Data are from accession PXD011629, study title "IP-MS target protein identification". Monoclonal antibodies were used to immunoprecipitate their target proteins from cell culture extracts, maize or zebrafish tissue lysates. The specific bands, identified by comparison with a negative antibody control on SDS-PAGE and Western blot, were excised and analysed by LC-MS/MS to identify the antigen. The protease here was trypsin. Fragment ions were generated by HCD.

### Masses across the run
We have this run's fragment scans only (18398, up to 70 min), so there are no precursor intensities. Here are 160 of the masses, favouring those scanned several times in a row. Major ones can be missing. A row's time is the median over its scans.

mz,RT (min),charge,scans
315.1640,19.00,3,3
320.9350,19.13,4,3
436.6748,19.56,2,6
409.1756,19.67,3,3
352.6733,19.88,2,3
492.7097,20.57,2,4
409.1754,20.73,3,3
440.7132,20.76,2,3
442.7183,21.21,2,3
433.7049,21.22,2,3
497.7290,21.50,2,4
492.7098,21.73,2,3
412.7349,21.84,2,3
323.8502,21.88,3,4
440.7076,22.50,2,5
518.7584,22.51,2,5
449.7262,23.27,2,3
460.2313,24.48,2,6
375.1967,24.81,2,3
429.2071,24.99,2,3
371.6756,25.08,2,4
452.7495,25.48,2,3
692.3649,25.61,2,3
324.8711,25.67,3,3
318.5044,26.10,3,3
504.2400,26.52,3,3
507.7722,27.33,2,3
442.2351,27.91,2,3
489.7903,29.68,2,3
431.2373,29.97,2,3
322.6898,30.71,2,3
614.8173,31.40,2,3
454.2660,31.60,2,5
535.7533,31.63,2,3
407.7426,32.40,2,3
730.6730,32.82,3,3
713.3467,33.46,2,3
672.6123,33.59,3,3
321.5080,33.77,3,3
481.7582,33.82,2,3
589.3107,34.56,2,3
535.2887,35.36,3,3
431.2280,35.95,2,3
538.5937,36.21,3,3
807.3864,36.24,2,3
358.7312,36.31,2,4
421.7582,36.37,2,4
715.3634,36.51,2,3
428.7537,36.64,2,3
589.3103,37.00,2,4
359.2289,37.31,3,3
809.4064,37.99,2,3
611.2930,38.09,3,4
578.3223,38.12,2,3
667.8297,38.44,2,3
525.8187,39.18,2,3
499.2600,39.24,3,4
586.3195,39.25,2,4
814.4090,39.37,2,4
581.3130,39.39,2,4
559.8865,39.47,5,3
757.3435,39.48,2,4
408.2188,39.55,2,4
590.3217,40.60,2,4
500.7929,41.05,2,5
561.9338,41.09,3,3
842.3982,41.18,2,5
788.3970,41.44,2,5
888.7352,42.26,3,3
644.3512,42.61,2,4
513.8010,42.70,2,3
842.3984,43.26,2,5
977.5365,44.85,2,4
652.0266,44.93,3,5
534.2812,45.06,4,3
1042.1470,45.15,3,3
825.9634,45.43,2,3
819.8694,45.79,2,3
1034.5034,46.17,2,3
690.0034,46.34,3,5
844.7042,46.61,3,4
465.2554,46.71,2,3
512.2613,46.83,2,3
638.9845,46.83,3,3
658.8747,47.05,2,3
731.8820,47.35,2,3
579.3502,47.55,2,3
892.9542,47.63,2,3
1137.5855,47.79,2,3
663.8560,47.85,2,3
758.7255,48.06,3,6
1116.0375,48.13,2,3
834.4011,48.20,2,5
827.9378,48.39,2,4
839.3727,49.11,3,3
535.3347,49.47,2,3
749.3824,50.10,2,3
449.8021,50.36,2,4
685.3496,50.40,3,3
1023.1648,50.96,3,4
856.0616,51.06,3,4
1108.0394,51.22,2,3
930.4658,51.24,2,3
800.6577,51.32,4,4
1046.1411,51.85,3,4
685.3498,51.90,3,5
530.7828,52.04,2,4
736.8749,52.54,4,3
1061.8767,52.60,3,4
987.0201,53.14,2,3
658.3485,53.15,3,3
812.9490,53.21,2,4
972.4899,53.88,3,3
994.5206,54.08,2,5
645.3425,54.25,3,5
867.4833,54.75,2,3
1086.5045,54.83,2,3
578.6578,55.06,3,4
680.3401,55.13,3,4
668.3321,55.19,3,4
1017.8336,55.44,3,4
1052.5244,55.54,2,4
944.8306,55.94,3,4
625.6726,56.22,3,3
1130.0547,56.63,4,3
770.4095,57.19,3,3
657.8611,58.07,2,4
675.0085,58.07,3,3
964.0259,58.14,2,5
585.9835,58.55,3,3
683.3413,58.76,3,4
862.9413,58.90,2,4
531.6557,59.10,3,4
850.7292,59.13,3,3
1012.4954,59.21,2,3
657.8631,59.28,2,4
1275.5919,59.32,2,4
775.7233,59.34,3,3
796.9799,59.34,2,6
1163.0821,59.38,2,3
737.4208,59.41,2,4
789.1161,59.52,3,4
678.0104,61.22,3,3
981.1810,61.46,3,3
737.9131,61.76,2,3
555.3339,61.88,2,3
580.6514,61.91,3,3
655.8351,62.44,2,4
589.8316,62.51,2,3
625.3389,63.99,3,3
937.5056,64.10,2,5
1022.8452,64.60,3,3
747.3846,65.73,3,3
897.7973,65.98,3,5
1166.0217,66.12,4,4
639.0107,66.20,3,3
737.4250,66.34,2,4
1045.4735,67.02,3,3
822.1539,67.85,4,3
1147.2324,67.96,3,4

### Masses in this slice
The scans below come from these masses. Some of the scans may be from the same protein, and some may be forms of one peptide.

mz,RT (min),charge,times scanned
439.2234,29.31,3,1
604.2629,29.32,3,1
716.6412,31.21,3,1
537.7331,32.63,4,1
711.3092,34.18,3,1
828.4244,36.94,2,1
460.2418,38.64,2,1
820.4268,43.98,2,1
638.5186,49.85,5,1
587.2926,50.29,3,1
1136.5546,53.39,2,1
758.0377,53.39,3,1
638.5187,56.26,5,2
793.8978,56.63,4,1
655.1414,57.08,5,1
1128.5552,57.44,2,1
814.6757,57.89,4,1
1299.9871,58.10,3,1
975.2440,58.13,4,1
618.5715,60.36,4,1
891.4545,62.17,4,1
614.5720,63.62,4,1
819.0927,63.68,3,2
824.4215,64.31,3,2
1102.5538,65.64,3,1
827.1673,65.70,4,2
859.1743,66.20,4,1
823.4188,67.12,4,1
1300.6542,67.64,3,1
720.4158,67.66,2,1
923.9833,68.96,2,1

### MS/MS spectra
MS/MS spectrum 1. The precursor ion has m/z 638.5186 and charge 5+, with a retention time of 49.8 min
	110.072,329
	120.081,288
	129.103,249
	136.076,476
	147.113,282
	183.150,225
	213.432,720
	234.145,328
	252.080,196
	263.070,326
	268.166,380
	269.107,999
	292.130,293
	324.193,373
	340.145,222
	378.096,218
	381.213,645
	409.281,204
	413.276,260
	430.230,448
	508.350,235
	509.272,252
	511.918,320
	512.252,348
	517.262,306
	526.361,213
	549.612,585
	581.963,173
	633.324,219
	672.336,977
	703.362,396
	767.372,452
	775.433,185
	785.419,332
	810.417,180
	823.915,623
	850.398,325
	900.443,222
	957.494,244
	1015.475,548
Top hit: MHAAYIRPGGVHQDLPLGLM[+15.9949]DDIYQFSK, probability 99%
Annotation: 110.07 Imm-H, 120.08 Imm-F, 129.10 y1-H2O+, 136.08 Imm-Y, 147.11 y1+, 234.15 y2+, 263.07 int M[+15.9949]D, 268.17 int PLG, 269.11 b2+, 292.13 int YQ, 340.15 b3+, 378.10 int M[+15.9949]DD, 381.21 y3+, 509.27 y4+, 511.92 b14+++, 512.25 b14+++ iso1, 549.61 b15+++, 581.96 b16+++, 672.34 y5+, 767.37 b14++, 785.42 y6+, 823.92 b15++, 900.44 y7+, 957.49 b18++, 1015.48 y8+

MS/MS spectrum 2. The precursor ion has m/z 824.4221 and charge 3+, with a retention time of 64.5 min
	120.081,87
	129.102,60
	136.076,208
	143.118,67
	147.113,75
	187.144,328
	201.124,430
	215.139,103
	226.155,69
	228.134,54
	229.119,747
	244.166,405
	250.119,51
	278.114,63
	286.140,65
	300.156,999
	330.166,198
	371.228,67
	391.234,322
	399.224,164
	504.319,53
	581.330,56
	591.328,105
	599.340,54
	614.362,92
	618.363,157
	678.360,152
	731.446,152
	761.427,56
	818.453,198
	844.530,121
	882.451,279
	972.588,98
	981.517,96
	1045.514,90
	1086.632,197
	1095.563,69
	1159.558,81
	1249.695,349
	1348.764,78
Top hit: TIDIGVVTAEEALNYGFSGVM[+15.9949]LR, probability 90%
Annotation: 120.08 Imm-F, 136.08 Imm-Y, 187.14 a2+, 215.14 b2+, 286.14 int DIG, 330.17 b3+, 371.23 int VVTA, 581.33 b6-H2O+, 591.33 y5+, 599.34 b6+, 614.36 y6-CH4SO+, 678.36 y6+, 761.43 y7-CH4SO+, 818.45 y8-CH4SO+, 882.45 y8+, 981.52 b10-H2O+, 1045.51 y9+, 1095.56 y10-CH4SO+, 1159.56 y10+
Likely also present: DLAVYNQLLNIFPK (2+, m/z 824.46): 147.11 y1+, 229.12 b2+, 244.17 y2+, 300.16 b3+, 391.23 y3+, 399.22 b4+, 504.32 y4+, 618.36 y5+, 731.45 y6+, 844.53 y7+, 972.59 y8+, 1086.63 y9+, 1249.70 y10+, 1348.76 y11+

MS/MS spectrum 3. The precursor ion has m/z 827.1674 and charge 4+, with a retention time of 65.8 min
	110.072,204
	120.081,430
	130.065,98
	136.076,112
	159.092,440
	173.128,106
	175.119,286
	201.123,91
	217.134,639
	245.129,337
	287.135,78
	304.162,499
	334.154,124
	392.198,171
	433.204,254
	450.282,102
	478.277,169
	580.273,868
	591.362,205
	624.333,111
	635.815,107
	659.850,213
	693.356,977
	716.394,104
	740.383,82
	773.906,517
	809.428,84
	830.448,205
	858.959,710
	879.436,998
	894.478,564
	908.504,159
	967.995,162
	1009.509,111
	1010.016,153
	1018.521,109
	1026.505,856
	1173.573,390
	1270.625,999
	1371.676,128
Top hit: LLNHIM[+15.9949]AVTTHALDLGAM[+15.9949]TPFFWLFEER, probability 99%
Annotation: 110.07 Imm-H, 120.08 Imm-F, 159.09 Imm-W, 173.13 int VT-CO, 175.12 y1+, 201.12 int VT, 217.13 int PF-CO, 245.13 int PF, 287.14 y2-NH3+, 304.16 y2+, 334.15 int FW, 392.20 int PFF, 433.20 y3+, 450.28 a4+, 478.28 b4+, 580.27 y4+, 591.36 b5+, 624.33 b11++, 635.82 y9++, 659.85 b12++, 693.36 y5+, 716.39 b13++, 773.91 b14++, 809.43 b7+, 830.45 b15++, 858.96 b16++, 879.44 y6+, 894.48 b17++, 908.50 b8+, 968.00 b18++, 1009.51 b19-H2O++, 1010.02 b19-H2O++ iso1, 1018.52 b19++, 1026.51 y7+, 1173.57 y8+, 1270.63 y9+, 1371.68 y10+

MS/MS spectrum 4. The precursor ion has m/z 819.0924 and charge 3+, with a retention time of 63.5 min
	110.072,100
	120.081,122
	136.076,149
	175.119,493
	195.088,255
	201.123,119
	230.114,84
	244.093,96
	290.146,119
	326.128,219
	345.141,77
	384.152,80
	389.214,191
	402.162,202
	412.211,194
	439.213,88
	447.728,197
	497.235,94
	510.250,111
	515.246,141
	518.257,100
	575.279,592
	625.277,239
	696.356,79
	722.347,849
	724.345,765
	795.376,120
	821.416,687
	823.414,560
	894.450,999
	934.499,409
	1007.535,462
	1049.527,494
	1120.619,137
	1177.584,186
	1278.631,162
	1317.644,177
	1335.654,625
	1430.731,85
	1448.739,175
Top hit: GHMLADVVAIIGTQDIVFGEVDR, probability 99%
Annotation: 110.07 Imm-H, 120.08 Imm-F, 175.12 y1+, 195.09 b2+, 230.11 int TQ, 244.09 int QD, 290.15 y2+, 326.13 b3+, 345.14 int TQD, 389.21 y3+, 402.16 int GTQD, 412.21 b8++, 439.21 b4+, 447.73 b9++, 510.25 b5+, 518.26 y4+, 575.28 y5+, 625.28 b6+, 722.35 y6+, 724.35 b7+, 821.42 y7+, 823.41 b8+, 894.45 b9+, 934.50 y8+, 1007.54 b10+, 1049.53 y9+, 1120.62 b11+, 1177.58 y10+, 1278.63 y11+, 1317.64 y12-H2O+, 1335.65 y12+, 1430.73 y13-H2O+, 1448.74 y13+

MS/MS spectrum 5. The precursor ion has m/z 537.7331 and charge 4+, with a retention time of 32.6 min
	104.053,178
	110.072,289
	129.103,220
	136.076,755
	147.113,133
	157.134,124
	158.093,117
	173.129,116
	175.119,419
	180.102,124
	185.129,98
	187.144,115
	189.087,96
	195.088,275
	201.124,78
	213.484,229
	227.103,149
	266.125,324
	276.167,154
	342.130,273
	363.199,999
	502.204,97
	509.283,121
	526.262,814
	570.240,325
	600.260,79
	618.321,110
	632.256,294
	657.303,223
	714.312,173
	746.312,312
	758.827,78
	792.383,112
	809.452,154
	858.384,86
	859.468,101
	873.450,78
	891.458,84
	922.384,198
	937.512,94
Top hit: LM[+15.9949]DHGQSHPEDIDMYSTR, probability 90%
Annotation: 104.05 Imm-M, 110.07 Imm-H, 136.08 Imm-Y, 158.09 y1-NH3+, 175.12 y1+, 189.09 int ST, 195.09 int HG, 227.10 int PE, 276.17 y2+, 342.13 int PED, 363.20 y3+, 526.26 y4+, 570.24 b5+, 632.26 b11++, 657.30 y5+, 746.31 b13++, 858.38 b8-CH4SO+, 922.38 b8+

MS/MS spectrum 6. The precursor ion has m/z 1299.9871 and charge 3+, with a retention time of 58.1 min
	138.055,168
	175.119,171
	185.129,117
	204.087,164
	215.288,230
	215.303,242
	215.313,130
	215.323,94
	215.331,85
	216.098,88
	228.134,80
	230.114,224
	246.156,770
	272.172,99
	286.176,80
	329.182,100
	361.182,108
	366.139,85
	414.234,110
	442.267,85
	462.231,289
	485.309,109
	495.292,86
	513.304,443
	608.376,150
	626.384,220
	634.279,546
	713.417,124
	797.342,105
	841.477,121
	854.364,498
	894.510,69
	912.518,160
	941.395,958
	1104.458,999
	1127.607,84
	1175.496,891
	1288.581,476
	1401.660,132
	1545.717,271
Top hit: ALTQVLSQANTGGVQSTLLLNNEGSLLAYSGYGDTDAR, probability 99%
Annotation: 175.12 y1+, 185.13 b2+, 216.10 int SQ, 228.13 int QV, 230.11 int TQ, 246.16 y2+, 286.18 b3+, 329.18 int TQV, 361.18 y3+, 414.23 b4+, 442.27 int LTQV, 462.23 y4+, 485.31 a5+, 495.29 b5-H2O+, 513.30 b5+, 608.38 b6-H2O+, 626.38 b6+, 634.28 y6+, 713.42 b7+, 797.34 y7+, 841.48 b8+, 854.36 y8+, 894.51 b9-H2O+, 912.52 b9+, 941.40 y9+, 1104.46 y10+, 1127.61 b11+, 1175.50 y11+, 1288.58 y12+, 1401.66 y13+, 1545.72 y15+

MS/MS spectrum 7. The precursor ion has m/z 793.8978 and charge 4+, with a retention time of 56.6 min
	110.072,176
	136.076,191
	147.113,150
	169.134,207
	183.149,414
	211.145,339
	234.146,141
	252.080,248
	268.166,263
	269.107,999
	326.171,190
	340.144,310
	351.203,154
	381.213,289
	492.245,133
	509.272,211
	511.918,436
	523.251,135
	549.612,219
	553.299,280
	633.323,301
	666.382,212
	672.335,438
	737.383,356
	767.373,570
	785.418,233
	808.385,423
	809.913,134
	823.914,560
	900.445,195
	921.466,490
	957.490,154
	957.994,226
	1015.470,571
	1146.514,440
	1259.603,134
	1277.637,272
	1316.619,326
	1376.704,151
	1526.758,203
Relative to scan 1, the neutral mass is about 15.99 Da lighter. Shared peaks include scan 1's y1+, y2+, y3+, y4+, y5+, y6+, y7+ and y8+.
Top hit: MHAAYIRPGGVHQDLPLGLMDDIYQFSK, probability 99%
Annotation: 110.07 Imm-H, 136.08 Imm-Y, 147.11 y1+, 183.15 int LP-CO, 211.15 int LP, 234.15 y2+, 268.17 int PLG, 269.11 b2+, 326.17 int DLP, 340.14 b3+, 381.21 y3+, 492.25 y4-NH3+, 509.27 y4+, 511.92 b14+++, 549.61 b15+++, 672.34 y5+, 767.37 b14++, 785.42 y6+, 823.91 b15++, 900.45 y7+, 921.47 y24+++, 957.49 b18++, 957.99 b18++ iso1, 1015.47 y8+, 1146.51 y9+, 1259.60 y10+, 1316.62 y11+, 1526.76 y13+

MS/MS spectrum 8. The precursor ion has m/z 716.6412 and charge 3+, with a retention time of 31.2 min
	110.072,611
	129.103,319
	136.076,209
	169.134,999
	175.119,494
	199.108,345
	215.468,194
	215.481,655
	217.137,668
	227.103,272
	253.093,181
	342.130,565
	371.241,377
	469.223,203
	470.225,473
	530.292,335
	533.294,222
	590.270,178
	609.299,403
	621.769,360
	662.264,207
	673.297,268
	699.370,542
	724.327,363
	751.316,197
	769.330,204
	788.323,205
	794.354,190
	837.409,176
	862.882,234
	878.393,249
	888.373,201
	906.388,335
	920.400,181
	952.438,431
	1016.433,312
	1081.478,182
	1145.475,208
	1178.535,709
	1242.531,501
Top hit: LMDHGQSHPEDIDM[+15.9949]YSTR, probability 90%
Annotation: 110.07 Imm-H, 136.08 Imm-Y, 175.12 y1+, 217.14 a2+, 342.13 int PED, 609.30 y5-CH4SO+, 621.77 y10++, 673.30 y5+, 724.33 y6-CH4SO+, 751.32 b7-H2O+, 769.33 b7+, 788.32 y6+, 837.41 y7-CH4SO+, 878.39 a8+, 888.37 b8-H2O+, 906.39 b8+, 952.44 y8-CH4SO+, 1016.43 y8+, 1081.48 y9-CH4SO+, 1145.48 y9+, 1178.54 y10-CH4SO+, 1242.53 y10+

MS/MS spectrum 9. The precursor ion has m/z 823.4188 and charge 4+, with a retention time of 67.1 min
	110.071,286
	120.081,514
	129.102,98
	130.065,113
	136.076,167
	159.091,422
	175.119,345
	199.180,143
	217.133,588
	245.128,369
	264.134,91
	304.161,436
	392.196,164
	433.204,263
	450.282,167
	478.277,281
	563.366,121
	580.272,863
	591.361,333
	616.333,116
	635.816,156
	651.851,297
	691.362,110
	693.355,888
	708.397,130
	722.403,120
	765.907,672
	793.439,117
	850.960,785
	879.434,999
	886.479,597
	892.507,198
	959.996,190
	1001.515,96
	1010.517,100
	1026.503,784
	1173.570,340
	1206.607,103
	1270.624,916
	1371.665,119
Top hit: LLNHIMAVTTHALDLGAM[+15.9949]TPFFWLFEER at M+1, probability 99%
Annotation: 110.07 Imm-H, 120.08 Imm-F, 159.09 Imm-W, 175.12 y1+, 199.18 a2+, 217.13 int PF-CO, 245.13 int PF, 304.16 y2+, 392.20 int PFF, 433.20 y3+, 450.28 a4+, 478.28 b4+, 563.37 a5+, 580.27 y4+, 591.36 b5+, 616.33 b11++, 635.82 y9++, 651.85 b12++, 691.36 int PFFWL, 693.36 y5+, 708.40 b13++, 722.40 b6+, 765.91 b14++, 793.44 b7+, 850.96 b16++, 879.43 y6+, 886.48 b17++, 892.51 b8+, 960.00 b18++, 1001.52 b19-H2O++, 1010.52 b19++, 1026.50 y7+, 1173.57 y8+, 1270.62 y9+, 1371.67 y10+

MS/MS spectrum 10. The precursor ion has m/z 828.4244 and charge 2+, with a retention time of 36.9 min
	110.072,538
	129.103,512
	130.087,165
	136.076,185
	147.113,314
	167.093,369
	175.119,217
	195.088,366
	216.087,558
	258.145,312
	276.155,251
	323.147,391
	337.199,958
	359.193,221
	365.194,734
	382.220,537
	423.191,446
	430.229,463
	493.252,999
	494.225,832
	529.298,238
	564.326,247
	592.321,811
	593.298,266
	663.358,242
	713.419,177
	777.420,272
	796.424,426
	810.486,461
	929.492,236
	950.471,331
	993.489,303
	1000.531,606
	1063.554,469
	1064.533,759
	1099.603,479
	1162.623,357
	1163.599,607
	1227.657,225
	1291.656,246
Top hit: GLGHQVATDALVAM[+15.9949]EK, probability 99%
Annotation: 110.07 Imm-H, 129.10 y1-H2O+, 130.09 y1-NH3+, 147.11 y1+, 167.09 int GH-CO, 195.09 int GH, 258.15 y2-H2O+, 276.16 y2+, 323.15 int GHQ, 337.20 a4+, 359.19 y3-CH4SO+, 365.19 b4+, 423.19 y3+, 430.23 y4-CH4SO+, 493.25 b5+, 494.23 y4+, 529.30 y5-CH4SO+, 564.33 a6+, 592.32 b6+, 593.30 y5+, 663.36 b7+, 713.42 y7-CH4SO+, 777.42 y7+, 796.42 precursor-CH4SO++, 929.49 y9-CH4SO+, 950.47 b10+, 993.49 y9+, 1000.53 y10-CH4SO+, 1063.55 b11+, 1064.53 y10+, 1099.60 y11-CH4SO+, 1162.62 b12+, 1163.60 y11+, 1227.66 y12-CH4SO+, 1291.66 y12+

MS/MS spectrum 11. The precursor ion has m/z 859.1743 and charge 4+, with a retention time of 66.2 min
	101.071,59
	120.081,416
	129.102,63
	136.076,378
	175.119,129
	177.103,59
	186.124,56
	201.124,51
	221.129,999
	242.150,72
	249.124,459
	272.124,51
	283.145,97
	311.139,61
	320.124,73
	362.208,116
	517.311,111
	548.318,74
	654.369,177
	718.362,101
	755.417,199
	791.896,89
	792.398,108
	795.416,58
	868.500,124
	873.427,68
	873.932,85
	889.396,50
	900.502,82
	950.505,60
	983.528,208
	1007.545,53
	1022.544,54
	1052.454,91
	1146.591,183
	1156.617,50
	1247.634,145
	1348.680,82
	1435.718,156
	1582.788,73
Top hit: TFLAM[+15.9949]LNHVLNVDGFYFSTTYDLTHTLQR, probability 99%
Annotation: 101.07 Imm-Q, 120.08 Imm-F, 136.08 Imm-Y, 175.12 y1+, 221.13 a2+, 242.15 int LQ, 249.12 b2+, 272.12 int VDG, 283.15 int FY-CO, 311.14 int FY, 320.12 int DGF, 362.21 b3+, 517.31 y4+, 654.37 y5+, 718.36 y12++, 755.42 y6+, 791.90 y13++, 792.40 y13++ iso1, 868.50 y7+, 873.43 y14++, 873.93 y14++ iso1, 983.53 y8+, 1146.59 y9+, 1156.62 b10+, 1247.63 y10+, 1348.68 y11+, 1435.72 y12+, 1582.79 y13+

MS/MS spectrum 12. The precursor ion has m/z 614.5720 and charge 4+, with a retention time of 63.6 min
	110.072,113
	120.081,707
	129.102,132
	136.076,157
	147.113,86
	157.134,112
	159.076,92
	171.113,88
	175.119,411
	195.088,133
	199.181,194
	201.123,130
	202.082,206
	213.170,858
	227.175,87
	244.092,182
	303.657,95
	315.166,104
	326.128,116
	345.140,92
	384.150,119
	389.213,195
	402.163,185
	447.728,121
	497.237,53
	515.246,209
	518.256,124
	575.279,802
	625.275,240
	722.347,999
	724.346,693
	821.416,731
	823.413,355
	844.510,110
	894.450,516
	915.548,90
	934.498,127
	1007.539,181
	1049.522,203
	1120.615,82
The same neutral mass as scan 4, at another charge and at about the same time. Recurring here: that scan's y1+, y3+, y4+, y5+, y6+, y7+, y8+ and y9+.
Top hit: GHMLADVVAIIGTQDIVFGEVDR, probability 99%
Annotation: 110.07 Imm-H, 120.08 Imm-F, 159.08 int GT, 171.11 int VA, 175.12 y1+, 195.09 b2+, 199.18 int II-CO, 227.18 int II, 244.09 int QD, 326.13 b3+, 345.14 int TQD, 389.21 y3+, 402.16 int GTQD, 447.73 b9++, 518.26 y4+, 575.28 y5+, 625.28 b6+, 722.35 y6+, 724.35 b7+, 821.42 y7+, 823.41 b8+, 894.45 b9+, 934.50 y8+, 1007.54 b10+, 1049.52 y9+, 1120.62 b11+

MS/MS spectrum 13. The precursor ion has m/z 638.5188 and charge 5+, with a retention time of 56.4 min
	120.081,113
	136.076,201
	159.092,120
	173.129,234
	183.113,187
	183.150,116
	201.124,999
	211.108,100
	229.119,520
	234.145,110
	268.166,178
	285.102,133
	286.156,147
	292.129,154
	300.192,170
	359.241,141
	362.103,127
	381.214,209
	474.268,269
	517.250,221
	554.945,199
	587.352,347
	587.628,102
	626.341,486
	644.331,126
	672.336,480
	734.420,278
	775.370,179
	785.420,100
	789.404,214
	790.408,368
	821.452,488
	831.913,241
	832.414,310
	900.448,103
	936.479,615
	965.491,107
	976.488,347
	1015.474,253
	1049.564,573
Same precursor as scan 1, but 7 min later. A modification may sit on another residue here, which would move the fragments between the two sites. The peaks in common include that scan's y2+, y3+, y5+, y6+, y7+ and y8+.
Top hit: M[+15.9949]HAAYIRPGGVHQDLPLGLMDDIYQFSK, probability 90%
Annotation: 120.08 Imm-F, 136.08 Imm-Y, 234.15 y2+, 268.17 int PLG, 285.10 b2+, 362.10 int MDD, 381.21 y3+, 517.25 b14+++, 554.95 b15+++, 672.34 y5+, 775.37 b14++, 785.42 y6+, 831.91 b15++, 832.41 b15++ iso1, 900.45 y7+, 965.49 b18++, 1015.47 y8+
Likely also present: EVLDSFLDLAR (2+, m/z 639.34): 229.12 b2+, 359.24 y3+, 474.27 y4+, 587.35 y5+, 734.42 y6+, 821.45 y7+, 936.48 y8+, 1049.56 y9+

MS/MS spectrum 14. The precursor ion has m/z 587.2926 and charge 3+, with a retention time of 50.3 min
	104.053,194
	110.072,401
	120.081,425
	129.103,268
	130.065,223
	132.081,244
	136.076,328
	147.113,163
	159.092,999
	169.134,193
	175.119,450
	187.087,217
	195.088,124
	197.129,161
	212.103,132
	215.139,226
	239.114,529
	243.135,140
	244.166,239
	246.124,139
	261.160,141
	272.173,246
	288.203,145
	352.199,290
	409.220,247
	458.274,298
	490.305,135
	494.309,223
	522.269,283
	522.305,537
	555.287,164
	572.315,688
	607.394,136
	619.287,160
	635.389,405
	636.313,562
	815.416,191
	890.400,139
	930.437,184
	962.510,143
Top hit: THLGLIMDGWNSM[+15.9949]IR, probability 99%
Annotation: 104.05 Imm-M, 110.07 Imm-H, 159.09 Imm-W, 175.12 y1+, 239.11 b2+, 288.20 y2+, 352.20 b3+, 409.22 b4+, 458.27 y4-CH4SO+, 494.31 a5+, 522.27 y4+, 522.31 b5+, 572.32 y5-CH4SO+, 607.39 a6+, 619.29 y5-NH3+, 635.39 b6+, 636.31 y5+, 815.42 y7-CH4SO+

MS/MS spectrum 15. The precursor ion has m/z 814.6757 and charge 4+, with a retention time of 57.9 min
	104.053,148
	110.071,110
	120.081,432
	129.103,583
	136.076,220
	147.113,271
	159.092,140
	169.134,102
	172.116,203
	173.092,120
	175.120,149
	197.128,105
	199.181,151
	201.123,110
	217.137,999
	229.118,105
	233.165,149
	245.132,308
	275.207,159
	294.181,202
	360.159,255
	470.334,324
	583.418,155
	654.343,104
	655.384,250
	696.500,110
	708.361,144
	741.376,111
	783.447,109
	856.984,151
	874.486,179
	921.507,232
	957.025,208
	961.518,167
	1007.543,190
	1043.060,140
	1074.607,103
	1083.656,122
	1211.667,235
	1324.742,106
Top hit: MIDPVKEEASAATAEFLQLHLESVEELKK, probability 99%
Annotation: 104.05 Imm-M, 110.07 Imm-H, 120.08 Imm-F, 129.10 y1-H2O+, 147.11 y1+, 169.13 int PV-CO, 173.09 int AT, 197.13 int PV, 201.12 int ID-CO, 217.14 a2+, 229.12 int ID, 245.13 b2+, 275.21 y2+, 360.16 b3+, 654.34 int PVKEEA, 783.45 y13++, 856.98 y14++, 921.51 y15++, 957.03 y16++, 961.52 y8+, 1007.54 y17++, 1043.06 y18++, 1074.61 y9+, 1211.67 y10+, 1324.74 y11+

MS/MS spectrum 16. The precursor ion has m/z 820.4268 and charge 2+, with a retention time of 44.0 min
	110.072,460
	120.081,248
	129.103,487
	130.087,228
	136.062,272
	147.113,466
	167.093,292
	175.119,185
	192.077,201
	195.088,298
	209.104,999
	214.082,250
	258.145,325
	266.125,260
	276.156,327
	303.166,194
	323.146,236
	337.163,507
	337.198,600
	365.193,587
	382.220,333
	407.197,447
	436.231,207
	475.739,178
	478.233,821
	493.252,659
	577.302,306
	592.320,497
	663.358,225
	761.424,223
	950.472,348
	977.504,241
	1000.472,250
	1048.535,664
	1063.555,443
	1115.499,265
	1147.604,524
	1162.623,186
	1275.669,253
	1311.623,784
Against scan 10, this peptide measures about 16.00 Da lighter. Shared peaks include that scan's b5+, b6+, b7+, b10+, b11+, b12+, y1+ and y2+. Moved by the same mass: that scan's y3+ to 407.20, y4+ to 478.23, y5+ to 577.30, y7+ to 761.42, y9+ to 977.50.
Top hit: GLGHQVATDALVAMEK, probability 99%
Annotation: 110.07 Imm-H, 129.10 y1-H2O+, 130.09 y1-NH3+, 147.11 y1+, 167.09 int GH-CO, 195.09 int GH, 258.15 y2-H2O+, 266.13 int HQ, 276.16 y2+, 323.15 int GHQ, 337.20 a4+, 365.19 b4+, 407.20 y3+, 436.23 int LGHQ, 475.74 b10++, 478.23 y4+, 493.25 b5+, 577.30 y5+, 592.32 b6+, 663.36 b7+, 761.42 y7+, 950.47 b10+, 977.50 y9+, 1048.54 y10+, 1063.56 b11+, 1147.60 y11+, 1162.62 b12+, 1275.67 y12+

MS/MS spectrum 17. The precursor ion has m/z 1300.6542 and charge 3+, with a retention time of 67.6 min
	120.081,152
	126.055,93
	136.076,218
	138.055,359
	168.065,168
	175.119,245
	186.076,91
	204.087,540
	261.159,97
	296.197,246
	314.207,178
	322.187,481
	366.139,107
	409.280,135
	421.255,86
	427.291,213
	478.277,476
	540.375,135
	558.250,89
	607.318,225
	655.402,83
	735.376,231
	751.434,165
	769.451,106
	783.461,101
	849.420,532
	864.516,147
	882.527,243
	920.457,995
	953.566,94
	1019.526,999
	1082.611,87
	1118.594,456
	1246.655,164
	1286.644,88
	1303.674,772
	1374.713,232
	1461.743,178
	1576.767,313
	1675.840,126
Top hit: LSILLDQVAEM[+15.9949]QDELSYFLVDSAGQVVANQEGVFR, probability 99%
Annotation: 120.08 Imm-F, 136.08 Imm-Y, 175.12 y1+, 261.16 int FL, 296.20 b3-H2O+, 314.21 b3+, 322.19 y2+, 409.28 b4-H2O+, 421.26 y3+, 427.29 b4+, 478.28 y4+, 540.38 b5+, 607.32 y5+, 655.40 b6+, 735.38 y6+, 783.46 b7+, 849.42 y7+, 864.52 b8-H2O+, 882.53 b8+, 920.46 y8+, 953.57 b9+, 1019.53 y9+, 1082.61 b10+, 1118.59 y10+, 1246.66 y11+, 1286.64 y12-NH3+, 1303.67 y12+, 1374.71 y13+, 1461.74 y14+, 1576.77 y15+, 1675.84 y16+

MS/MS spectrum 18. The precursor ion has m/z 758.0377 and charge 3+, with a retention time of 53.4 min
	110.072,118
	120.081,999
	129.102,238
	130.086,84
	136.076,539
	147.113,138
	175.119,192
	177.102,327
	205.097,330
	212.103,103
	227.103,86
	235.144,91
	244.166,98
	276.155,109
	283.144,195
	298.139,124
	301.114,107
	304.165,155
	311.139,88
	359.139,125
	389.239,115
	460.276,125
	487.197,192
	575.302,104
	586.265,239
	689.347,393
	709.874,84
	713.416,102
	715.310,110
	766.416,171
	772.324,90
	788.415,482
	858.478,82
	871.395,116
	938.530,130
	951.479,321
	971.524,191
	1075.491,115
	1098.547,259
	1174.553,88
Top hit: GFVPNM[+15.9949]QVEGVFYVNDALEK, probability 99%
Annotation: 120.08 Imm-F, 129.10 y1-H2O+, 130.09 y1-NH3+, 136.08 Imm-Y, 147.11 y1+, 177.10 a2+, 205.10 b2+, 212.10 int PN, 276.16 y2+, 283.14 int FY-CO, 301.11 int NDA, 304.17 b3+, 311.14 int FY, 359.14 int PNM[+15.9949], 389.24 y3+, 460.28 y4+, 487.20 int PNM[+15.9949]Q, 575.30 y5+, 586.27 int PNM[+15.9949]QV, 689.35 y6+, 715.31 int PNM[+15.9949]QVE, 788.42 y7+, 951.48 y8+, 1075.49 b10+, 1098.55 y9+, 1174.55 b11+

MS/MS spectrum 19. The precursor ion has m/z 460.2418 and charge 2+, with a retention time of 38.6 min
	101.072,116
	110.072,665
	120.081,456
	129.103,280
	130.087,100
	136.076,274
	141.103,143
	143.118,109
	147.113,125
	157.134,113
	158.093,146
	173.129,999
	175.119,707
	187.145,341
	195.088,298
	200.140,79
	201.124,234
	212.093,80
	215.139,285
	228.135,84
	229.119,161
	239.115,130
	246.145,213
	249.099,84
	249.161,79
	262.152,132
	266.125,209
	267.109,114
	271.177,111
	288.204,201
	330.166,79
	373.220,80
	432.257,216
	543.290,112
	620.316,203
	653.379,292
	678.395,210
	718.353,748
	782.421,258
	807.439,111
Top hit: HEAFFIR, probability 75%
Annotation: 110.07 Imm-H, 120.08 Imm-F, 158.09 y1-NH3+, 175.12 y1+, 239.12 a2+, 249.10 b2-H2O+, 267.11 b2+, 271.18 y2-NH3+, 288.20 y2+, 653.38 y5+, 782.42 y6+

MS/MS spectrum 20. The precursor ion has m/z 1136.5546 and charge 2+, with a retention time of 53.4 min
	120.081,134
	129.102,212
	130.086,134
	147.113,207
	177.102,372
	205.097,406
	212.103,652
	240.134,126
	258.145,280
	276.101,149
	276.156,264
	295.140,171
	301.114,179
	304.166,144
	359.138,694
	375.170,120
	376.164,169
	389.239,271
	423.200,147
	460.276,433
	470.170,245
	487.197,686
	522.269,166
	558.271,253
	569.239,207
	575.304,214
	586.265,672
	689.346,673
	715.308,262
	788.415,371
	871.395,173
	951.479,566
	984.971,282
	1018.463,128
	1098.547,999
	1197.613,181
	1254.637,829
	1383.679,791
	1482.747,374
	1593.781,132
Same neutral mass as scan 18, in a different charge state and at about the same time. Recurring here: scan 18's y2+, y3+, y4+, y5+, y6+, y7+, y8+ and y9+.
Top hit: GFVPNM[+15.9949]QVEGVFYVNDALEK, probability 99%
Annotation: 120.08 Imm-F, 129.10 y1-H2O+, 130.09 y1-NH3+, 147.11 y1+, 177.10 a2+, 205.10 b2+, 212.10 int PN, 258.15 y2-H2O+, 276.10 int M[+15.9949]Q, 276.16 y2+, 301.11 int NDA, 304.17 b3+, 359.14 int PNM[+15.9949], 375.17 int M[+15.9949]QV, 389.24 y3+, 460.28 y4+, 487.20 int PNM[+15.9949]Q, 575.30 y5+, 586.27 int PNM[+15.9949]QV, 689.35 y6+, 715.31 int PNM[+15.9949]QVE, 788.42 y7+, 951.48 y8+, 984.97 y17++, 1018.46 b9+, 1098.55 y9+, 1197.61 y10+, 1254.64 y11+, 1383.68 y12+, 1482.75 y13+, 1593.78 y14-NH3+

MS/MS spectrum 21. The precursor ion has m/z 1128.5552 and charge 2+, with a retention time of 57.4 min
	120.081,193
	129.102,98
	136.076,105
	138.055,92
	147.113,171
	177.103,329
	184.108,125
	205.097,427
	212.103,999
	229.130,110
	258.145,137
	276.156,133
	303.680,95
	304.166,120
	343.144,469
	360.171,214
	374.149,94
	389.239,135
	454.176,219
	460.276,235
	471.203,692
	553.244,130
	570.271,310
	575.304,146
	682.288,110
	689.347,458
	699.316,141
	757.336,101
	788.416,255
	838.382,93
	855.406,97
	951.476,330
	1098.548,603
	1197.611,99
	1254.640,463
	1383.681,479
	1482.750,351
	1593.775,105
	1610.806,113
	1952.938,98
Compared with scan 18, this peptide measures about 16.00 Da lighter. Shared peaks include that scan's y2+, y3+, y4+, y5+, y6+, y7+, y8+ and y9+.
Top hit: GFVPNMQVEGVFYVNDALEK, probability 99%
Annotation: 120.08 Imm-F, 129.10 y1-H2O+, 136.08 Imm-Y, 147.11 y1+, 177.10 a2+, 184.11 int PN-CO, 205.10 b2+, 212.10 int PN, 258.15 y2-H2O+, 276.16 y2+, 304.17 b3+, 343.14 int PNM, 374.15 int NMQ, 389.24 y3+, 460.28 y4+, 471.20 int PNMQ, 570.27 int PNMQV, 575.30 y5+, 689.35 y6+, 699.32 int PNMQVE, 757.34 b7-NH3+, 788.42 y7+, 951.48 y8+, 1098.55 y9+, 1197.61 y10+, 1254.64 y11+, 1383.68 y12+, 1482.75 y13+, 1593.78 y14-NH3+, 1610.81 y14+, 1952.94 y17+

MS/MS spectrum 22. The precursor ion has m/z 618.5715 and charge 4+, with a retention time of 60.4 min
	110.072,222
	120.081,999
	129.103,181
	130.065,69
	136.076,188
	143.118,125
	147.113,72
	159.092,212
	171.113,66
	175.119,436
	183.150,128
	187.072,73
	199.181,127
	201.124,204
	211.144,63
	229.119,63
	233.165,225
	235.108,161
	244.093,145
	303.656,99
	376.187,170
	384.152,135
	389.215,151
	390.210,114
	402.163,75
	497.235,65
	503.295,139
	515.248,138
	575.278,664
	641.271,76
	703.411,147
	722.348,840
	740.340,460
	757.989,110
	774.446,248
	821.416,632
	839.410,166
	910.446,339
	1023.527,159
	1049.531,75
Relative to scan 12, the neutral mass is about 16.00 Da heavier. Recurring here: that scan's y1+, y3+, y5+, y6+, y7+ and y9+. Shifted by that mass: scan 12's b6+ to 641.27, b7+ to 740.34, b8+ to 839.41, b9+ to 910.45, b10+ to 1023.53.
Top hit: GHM[+15.9949]LADVVAIIGTQDIVFGEVDR, probability 99%
Annotation: 110.07 Imm-H, 120.08 Imm-F, 143.12 int VA-CO, 171.11 int VA, 175.12 y1+, 187.07 int AD, 201.12 int DI-CO, 229.12 int DI, 244.09 int QD, 389.22 y3+, 402.16 int GTQD, 575.28 y5+, 641.27 b6+, 722.35 y6+, 740.34 b7+, 821.42 y7+, 839.41 b8+, 910.45 b9+, 1023.53 b10+, 1049.53 y9+

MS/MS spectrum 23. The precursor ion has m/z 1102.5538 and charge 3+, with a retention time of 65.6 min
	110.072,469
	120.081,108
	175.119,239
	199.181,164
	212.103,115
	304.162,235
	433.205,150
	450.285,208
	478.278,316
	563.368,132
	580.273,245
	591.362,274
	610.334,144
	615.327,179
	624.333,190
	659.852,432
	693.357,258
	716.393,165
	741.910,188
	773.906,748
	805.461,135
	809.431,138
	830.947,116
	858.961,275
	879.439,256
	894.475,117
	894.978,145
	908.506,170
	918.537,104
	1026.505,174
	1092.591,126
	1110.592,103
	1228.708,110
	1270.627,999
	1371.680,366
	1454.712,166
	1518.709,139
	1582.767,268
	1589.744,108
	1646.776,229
Same neutral mass as scan 3, at another charge and at about the same time. Shared peaks include that scan's y2+, y3+, y4+, y5+, y6+, y7+, y9+ and y10+.
Top hit: LLNHIM[+15.9949]AVTTHALDLGAM[+15.9949]TPFFWLFEER, probability 99%
Annotation: 110.07 Imm-H, 120.08 Imm-F, 175.12 y1+, 199.18 a2+, 304.16 y2+, 433.21 y3+, 450.29 a4+, 478.28 b4+, 563.37 a5+, 580.27 y4+, 591.36 b5+, 615.33 b11-H2O++, 624.33 b11++, 659.85 b12++, 693.36 y5+, 716.39 b13++, 773.91 b14++, 809.43 b7+, 858.96 b16++, 879.44 y6+, 894.48 b17++, 894.98 b17++ iso1, 908.51 b8+, 1026.51 y7+, 1092.59 b10-H2O+, 1110.59 b10+, 1270.63 y9+, 1371.68 y10+, 1454.71 y11-CH4SO+, 1518.71 y11+, 1582.77 y13-CH4SO+, 1589.74 y12+, 1646.78 y13+

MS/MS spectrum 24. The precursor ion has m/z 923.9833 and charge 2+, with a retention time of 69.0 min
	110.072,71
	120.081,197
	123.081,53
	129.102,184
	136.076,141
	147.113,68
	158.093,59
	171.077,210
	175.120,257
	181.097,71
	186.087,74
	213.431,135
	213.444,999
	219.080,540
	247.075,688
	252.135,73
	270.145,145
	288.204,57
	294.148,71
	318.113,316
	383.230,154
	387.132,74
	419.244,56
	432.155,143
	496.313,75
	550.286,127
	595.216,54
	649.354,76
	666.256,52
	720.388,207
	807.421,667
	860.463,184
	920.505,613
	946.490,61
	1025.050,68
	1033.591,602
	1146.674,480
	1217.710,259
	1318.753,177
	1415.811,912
Top hit: DMANPTALLLSAVMMLR, probability 99%
Annotation: 158.09 y1-NH3+, 175.12 y1+, 186.09 int AN, 219.08 a2+, 247.08 b2+, 252.14 int PTA-H2O, 270.15 int PTA, 288.20 y2+, 318.11 b3+, 383.23 int PTAL, 419.24 y3+, 432.16 b4+, 496.31 int PTALL, 550.29 y4+, 649.35 y5+, 720.39 y6+, 807.42 y7+, 920.51 y8+, 1033.59 y9+, 1146.67 y10+, 1217.71 y11+, 1318.75 y12+, 1415.81 y13+

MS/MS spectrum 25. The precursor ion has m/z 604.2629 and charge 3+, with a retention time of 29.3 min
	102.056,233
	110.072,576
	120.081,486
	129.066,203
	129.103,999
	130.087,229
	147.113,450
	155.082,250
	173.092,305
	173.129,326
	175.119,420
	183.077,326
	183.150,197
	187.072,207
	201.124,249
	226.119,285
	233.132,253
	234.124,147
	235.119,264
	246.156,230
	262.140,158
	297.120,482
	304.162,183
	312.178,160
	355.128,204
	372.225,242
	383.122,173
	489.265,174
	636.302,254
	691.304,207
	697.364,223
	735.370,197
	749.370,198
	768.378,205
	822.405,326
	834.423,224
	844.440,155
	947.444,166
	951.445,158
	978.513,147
Top hit: EANFTVSSM[+15.9949]HGDM[+15.9949]PQK, probability 60%
Annotation: 102.06 a1+, 110.07 Imm-H, 120.08 Imm-F, 129.10 y1-H2O+, 130.09 y1-NH3+, 147.11 y1+, 173.09 a2+, 183.08 b2-H2O+, 297.12 b3-H2O+, 372.23 y3+, 691.30 y6+

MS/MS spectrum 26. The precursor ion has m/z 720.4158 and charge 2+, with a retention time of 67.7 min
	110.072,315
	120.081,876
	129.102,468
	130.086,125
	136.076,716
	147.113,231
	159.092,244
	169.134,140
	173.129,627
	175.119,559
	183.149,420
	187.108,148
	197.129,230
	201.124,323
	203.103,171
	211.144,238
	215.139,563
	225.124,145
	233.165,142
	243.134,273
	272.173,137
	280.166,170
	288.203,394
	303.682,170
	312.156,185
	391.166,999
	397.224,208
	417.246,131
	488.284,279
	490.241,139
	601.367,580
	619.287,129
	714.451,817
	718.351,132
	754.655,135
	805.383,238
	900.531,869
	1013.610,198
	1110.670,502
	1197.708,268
Top hit: ELSPLWLLAELR, probability 99%
Annotation: 159.09 Imm-W, 173.13 int LS-CO, 175.12 y1+, 183.15 int PL-CO, 201.12 int LS, 211.14 int PL, 215.14 a2+, 225.12 b2-H2O+, 243.13 b2+, 288.20 y2+, 312.16 b3-H2O+, 397.22 int PLW, 417.25 y3+, 488.28 y4+, 601.37 y5+, 714.45 y6+, 900.53 y7+, 1013.61 y8+, 1110.67 y9+, 1197.71 y10+

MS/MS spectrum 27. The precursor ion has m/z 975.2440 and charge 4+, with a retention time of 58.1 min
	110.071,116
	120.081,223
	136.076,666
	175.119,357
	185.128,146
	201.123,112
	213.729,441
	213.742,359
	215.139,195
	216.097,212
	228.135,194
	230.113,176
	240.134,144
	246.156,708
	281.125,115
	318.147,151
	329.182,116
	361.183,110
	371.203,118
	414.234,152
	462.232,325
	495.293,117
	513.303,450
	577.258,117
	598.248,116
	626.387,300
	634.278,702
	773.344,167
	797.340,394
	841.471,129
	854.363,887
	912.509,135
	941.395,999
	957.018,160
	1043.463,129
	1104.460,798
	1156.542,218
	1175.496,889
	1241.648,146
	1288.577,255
Same neutral mass as scan 6, at another charge and at about the same time. The peaks in common include scan 6's y4+, y6+, y7+, y8+, y9+, y10+, y11+ and y12+.
Top hit: ALTQVLSQANTGGVQSTLLLNNEGSLLAYSGYGDTDAR, probability 99%
Annotation: 136.08 Imm-Y, 175.12 y1+, 185.13 b2+, 201.12 int LS, 215.14 int LT, 216.10 int SQ, 228.14 int QV, 230.11 int TQ, 246.16 y2+, 329.18 int TQV, 361.18 y3+, 414.23 b4+, 462.23 y4+, 495.29 b5-H2O+, 513.30 b5+, 577.26 y5+, 626.39 b6+, 634.28 y6+, 797.34 y7+, 841.47 b8+, 854.36 y8+, 912.51 b9+, 941.40 y9+, 1104.46 y10+, 1175.50 y11+, 1241.65 b13+, 1288.58 y12+

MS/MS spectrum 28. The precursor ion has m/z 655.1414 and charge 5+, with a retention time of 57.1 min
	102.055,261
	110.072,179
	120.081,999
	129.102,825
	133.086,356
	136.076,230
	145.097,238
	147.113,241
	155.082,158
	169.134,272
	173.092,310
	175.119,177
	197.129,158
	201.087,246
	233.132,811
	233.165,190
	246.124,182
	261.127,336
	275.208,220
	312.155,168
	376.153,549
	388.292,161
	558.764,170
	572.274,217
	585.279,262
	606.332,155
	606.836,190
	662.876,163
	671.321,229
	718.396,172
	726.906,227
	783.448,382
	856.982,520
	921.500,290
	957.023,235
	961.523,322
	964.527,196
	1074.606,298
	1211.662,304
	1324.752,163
Against scan 15, this peptide measures about 16.00 Da heavier. Shared peaks include that scan's y8+, y9+, y10+, y11+, y13++, y14++, y15++ and y16++. Moved by the same mass: scan 15's b2+ to 261.13, b3+ to 376.15.
Top hit: M[+15.9949]IDPVKEEASAATAEFLQLHLESVEELKK, probability 99%
Annotation: 102.06 Imm-E, 110.07 Imm-H, 120.08 Imm-F, 129.10 y1-H2O+, 145.10 int AT-CO, 147.11 y1+, 155.08 int AT-H2O, 173.09 int AT, 197.13 b2-CH4SO+, 201.09 int EA, 233.13 a2+, 261.13 b2+, 275.21 y2+, 312.16 b3-CH4SO+, 376.15 b3+, 388.29 y3+, 558.76 b10++, 572.27 b5+, 585.28 b11-H2O++, 606.33 y10++, 606.84 y10++ iso1, 662.88 y11++, 671.32 b13-H2O++, 718.40 y12-NH3++, 726.91 y12++, 783.45 y13++, 856.98 y14++, 921.50 y15++, 957.02 y16++, 961.52 y8+, 1074.61 y9+, 1211.66 y10+, 1324.75 y11+

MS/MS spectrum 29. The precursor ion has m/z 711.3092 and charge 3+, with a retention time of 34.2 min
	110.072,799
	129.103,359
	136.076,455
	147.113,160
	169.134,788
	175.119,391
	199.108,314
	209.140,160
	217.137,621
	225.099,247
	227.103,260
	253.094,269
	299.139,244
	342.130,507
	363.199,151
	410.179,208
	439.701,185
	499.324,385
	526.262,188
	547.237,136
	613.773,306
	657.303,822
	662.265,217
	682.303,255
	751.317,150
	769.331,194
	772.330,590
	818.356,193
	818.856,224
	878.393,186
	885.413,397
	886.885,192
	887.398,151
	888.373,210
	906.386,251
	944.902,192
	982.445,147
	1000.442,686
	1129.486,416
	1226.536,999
Against scan 8, the neutral mass is about 16.00 Da lighter. Shared peaks include scan 8's b7+, b8+ and y1+. Shifted by that mass: scan 8's y5+ to 657.30, y6+ to 772.33, y8+ to 1000.44, y9+ to 1129.49, y10+ to 1226.54.
Top hit: LMDHGQSHPEDIDMYSTR, probability 99%
Annotation: 110.07 Imm-H, 136.08 Imm-Y, 175.12 y1+, 199.11 int PE-CO, 217.14 a2+, 225.10 int SH, 227.10 int PE, 253.09 int DH, 342.13 int PED, 363.20 y3+, 410.18 int HGQS, 526.26 y4+, 613.77 y10++, 657.30 y5+, 682.30 b6+, 751.32 b7-H2O+, 769.33 b7+, 772.33 y6+, 818.36 y14++, 818.86 y14++ iso1, 878.39 a8+, 885.41 y7+, 886.89 y15++, 888.37 b8-H2O+, 906.39 b8+, 1000.44 y8+, 1129.49 y9+, 1226.54 y10+

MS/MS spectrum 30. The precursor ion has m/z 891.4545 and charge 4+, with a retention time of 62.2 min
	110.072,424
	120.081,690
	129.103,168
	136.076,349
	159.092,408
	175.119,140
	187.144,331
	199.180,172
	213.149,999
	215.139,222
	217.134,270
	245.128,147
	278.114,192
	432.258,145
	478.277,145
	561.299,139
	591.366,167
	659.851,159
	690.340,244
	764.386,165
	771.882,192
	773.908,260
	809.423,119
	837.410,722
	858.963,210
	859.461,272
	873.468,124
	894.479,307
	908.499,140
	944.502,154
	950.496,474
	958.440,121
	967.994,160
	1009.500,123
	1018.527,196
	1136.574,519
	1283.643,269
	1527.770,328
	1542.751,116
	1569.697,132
Against scan 3, the neutral mass is about 257.15 Da heavier. Recurring here: scan 3's b5+, b8+, b12++, b14++, b16++, b17++, b18++ and b19++. Moved by the same mass: that scan's y1+ to 432.26 (y3+ here), y2+ to 561.30 (y4+ here), y3+ to 690.34 (y5+ here), y4+ to 837.41 (y6+ here), y5+ to 950.50 (y7+ here).
Top hit: LLNHIM[+15.9949]AVTTHALDLGAM[+15.9949]TPFFWLFEEREK, probability 99%
Annotation: 110.07 Imm-H, 120.08 Imm-F, 129.10 y1-H2O+, 159.09 Imm-W, 199.18 a2+, 217.13 int PF-CO, 245.13 int PF, 432.26 y3+, 478.28 b4+, 561.30 y4+, 591.37 b5+, 659.85 b12++, 690.34 y5+, 764.39 y11++, 773.91 b14++, 837.41 y6+, 858.96 b16++, 859.46 b16++ iso1, 894.48 b17++, 908.50 b8+, 950.50 y7+, 967.99 b18++, 1018.53 b19++, 1136.57 y8+, 1283.64 y9+, 1527.77 y11+

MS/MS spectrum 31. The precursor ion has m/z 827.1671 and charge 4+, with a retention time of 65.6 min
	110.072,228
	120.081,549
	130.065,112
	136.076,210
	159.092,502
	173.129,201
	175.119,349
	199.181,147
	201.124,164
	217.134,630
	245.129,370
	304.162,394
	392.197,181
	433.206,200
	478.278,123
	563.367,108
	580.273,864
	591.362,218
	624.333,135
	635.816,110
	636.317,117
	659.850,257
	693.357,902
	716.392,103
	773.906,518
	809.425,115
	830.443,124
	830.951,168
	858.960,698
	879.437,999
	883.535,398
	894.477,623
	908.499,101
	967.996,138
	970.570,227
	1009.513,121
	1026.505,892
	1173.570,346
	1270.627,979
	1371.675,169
The same neutral mass as scan 23, in a different charge state and at about the same time. Shared peaks include that scan's y2+, y3+, y4+, y5+, y6+, y7+, y9+ and y10+.
Top hit: LLNHIM[+15.9949]AVTTHALDLGAM[+15.9949]TPFFWLFEER, probability 99%
Annotation: 110.07 Imm-H, 120.08 Imm-F, 159.09 Imm-W, 173.13 int VT-CO, 175.12 y1+, 199.18 a2+, 201.12 int VT, 217.13 int PF-CO, 245.13 int PF, 304.16 y2+, 392.20 int PFF, 433.21 y3+, 478.28 b4+, 563.37 a5+, 580.27 y4+, 591.36 b5+, 624.33 b11++, 635.82 y9++, 636.32 y9++ iso1, 659.85 b12++, 693.36 y5+, 716.39 b13++, 773.91 b14++, 830.44 b15++, 830.95 b15++ iso1, 858.96 b16++, 879.44 y6+, 894.48 b17++, 908.50 b8+, 968.00 b18++, 1009.51 b19-H2O++, 1026.51 y7+, 1173.57 y8+, 1270.63 y9+, 1371.68 y10+

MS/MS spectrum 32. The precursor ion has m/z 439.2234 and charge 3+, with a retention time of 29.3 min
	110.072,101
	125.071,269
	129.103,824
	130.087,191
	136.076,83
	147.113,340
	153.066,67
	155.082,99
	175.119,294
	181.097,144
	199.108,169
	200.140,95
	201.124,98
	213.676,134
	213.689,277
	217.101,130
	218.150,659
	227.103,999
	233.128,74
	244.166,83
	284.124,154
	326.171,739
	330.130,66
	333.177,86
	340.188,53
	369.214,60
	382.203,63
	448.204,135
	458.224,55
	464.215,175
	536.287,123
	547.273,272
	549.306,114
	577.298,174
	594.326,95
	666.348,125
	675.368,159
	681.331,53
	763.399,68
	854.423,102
Top hit: M[+15.9949]PPGEIKVDDAK, probability 99%
Annotation: 129.10 y1-H2O+, 130.09 y1-NH3+, 147.11 y1+, 181.10 b2-CH4SO+, 200.14 y2-H2O+, 201.12 y2-NH3+, 217.10 a2+, 218.15 y2+, 284.12 int PGE, 330.13 int VDD, 333.18 y3+, 448.20 y4+, 458.22 int KVDD, 464.22 b5-CH4SO+, 536.29 y10++, 547.27 y5+, 577.30 b6-CH4SO+, 675.37 y6+

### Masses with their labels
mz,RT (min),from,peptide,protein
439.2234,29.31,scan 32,M[+15.9949]PPGEIKVDDAK,NDUFS2
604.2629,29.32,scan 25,EANFTVSSM[+15.9949]HGDM[+15.9949]PQK (uncertain),"EIF4A3, if the peptide is right"
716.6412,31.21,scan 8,LMDHGQSHPEDIDM[+15.9949]YSTR,APOOL
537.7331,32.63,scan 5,LM[+15.9949]DHGQSHPEDIDMYSTR,APOOL
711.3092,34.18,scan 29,LMDHGQSHPEDIDMYSTR,APOOL
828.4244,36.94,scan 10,GLGHQVATDALVAM[+15.9949]EK,RTCB
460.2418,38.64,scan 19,HEAFFIR (uncertain),"PCID2, if the peptide is right"
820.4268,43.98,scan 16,GLGHQVATDALVAMEK,RTCB
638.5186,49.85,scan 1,MHAAYIRPGGVHQDLPLGLM[+15.9949]DDIYQFSK,NDUFS2
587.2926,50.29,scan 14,THLGLIMDGWNSM[+15.9949]IR,SACM1L
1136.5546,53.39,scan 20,GFVPNM[+15.9949]QVEGVFYVNDALEK,RTCB
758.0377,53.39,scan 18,GFVPNM[+15.9949]QVEGVFYVNDALEK,RTCB
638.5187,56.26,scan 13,M[+15.9949]HAAYIRPGGVHQDLPLGLMDDIYQFSK,NDUFS2
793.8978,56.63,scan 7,MHAAYIRPGGVHQDLPLGLMDDIYQFSK,NDUFS2
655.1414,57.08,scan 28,M[+15.9949]IDPVKEEASAATAEFLQLHLESVEELKK,STX17
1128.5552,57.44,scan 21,GFVPNMQVEGVFYVNDALEK,RTCB
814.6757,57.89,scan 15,MIDPVKEEASAATAEFLQLHLESVEELKK,STX17
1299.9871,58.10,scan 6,ALTQVLSQANTGGVQSTLLLNNEGSLLAYSGYGDTDAR,LAMTOR2
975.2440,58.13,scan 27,ALTQVLSQANTGGVQSTLLLNNEGSLLAYSGYGDTDAR,LAMTOR2
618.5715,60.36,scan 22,GHM[+15.9949]LADVVAIIGTQDIVFGEVDR,NDUFS2
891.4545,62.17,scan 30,LLNHIM[+15.9949]AVTTHALDLGAM[+15.9949]TPFFWLFEEREK,NDUFS2
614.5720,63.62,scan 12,GHMLADVVAIIGTQDIVFGEVDR,NDUFS2
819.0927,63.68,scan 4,GHMLADVVAIIGTQDIVFGEVDR,NDUFS2
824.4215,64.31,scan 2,TIDIGVVTAEEALNYGFSGVM[+15.9949]LR,NDUFS2
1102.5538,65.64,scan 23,LLNHIM[+15.9949]AVTTHALDLGAM[+15.9949]TPFFWLFEER,NDUFS2
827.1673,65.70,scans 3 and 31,LLNHIM[+15.9949]AVTTHALDLGAM[+15.9949]TPFFWLFEER,NDUFS2
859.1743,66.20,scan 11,TFLAM[+15.9949]LNHVLNVDGFYFSTTYDLTHTLQR,SACM1L
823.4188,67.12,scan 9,LLNHIMAVTTHALDLGAM[+15.9949]TPFFWLFEER at M+1,NDUFS2
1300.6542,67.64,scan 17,LSILLDQVAEM[+15.9949]QDELSYFLVDSAGQVVANQEGVFR,SACM1L
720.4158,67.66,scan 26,ELSPLWLLAELR,STK11IP
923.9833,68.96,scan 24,DMANPTALLLSAVMMLR,IDH3A

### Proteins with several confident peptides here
- Scans 1, 2, 3, 4, 7, 9, 12, 13, 22, 23, 30, 31 and 32: 6 peptides of NADH dehydrogenase [ubiquinone] iron-sulfur protein 2, mitochondrial (NDUFS2, O75306, Homo sapiens). These scans cover residues 180-209, 222-249, 272-294, 351-362 and 441-463 of its 463 residues.
- Scans 10, 16, 18, 20 and 21: 2 peptides of RNA-splicing ligase RtcB homolog (RTCB, Q9Y3I0, Homo sapiens). These scans cover residues 25-44 and 264-279 of its 505 residues.
- Scans 11, 14 and 17: 3 peptides of Phosphatidylinositol-3-phosphatase SAC1 (SACM1L, Q9NTJ5, Homo sapiens). These scans cover residues 117-145, 352-386 and 466-480 of its 587 residues.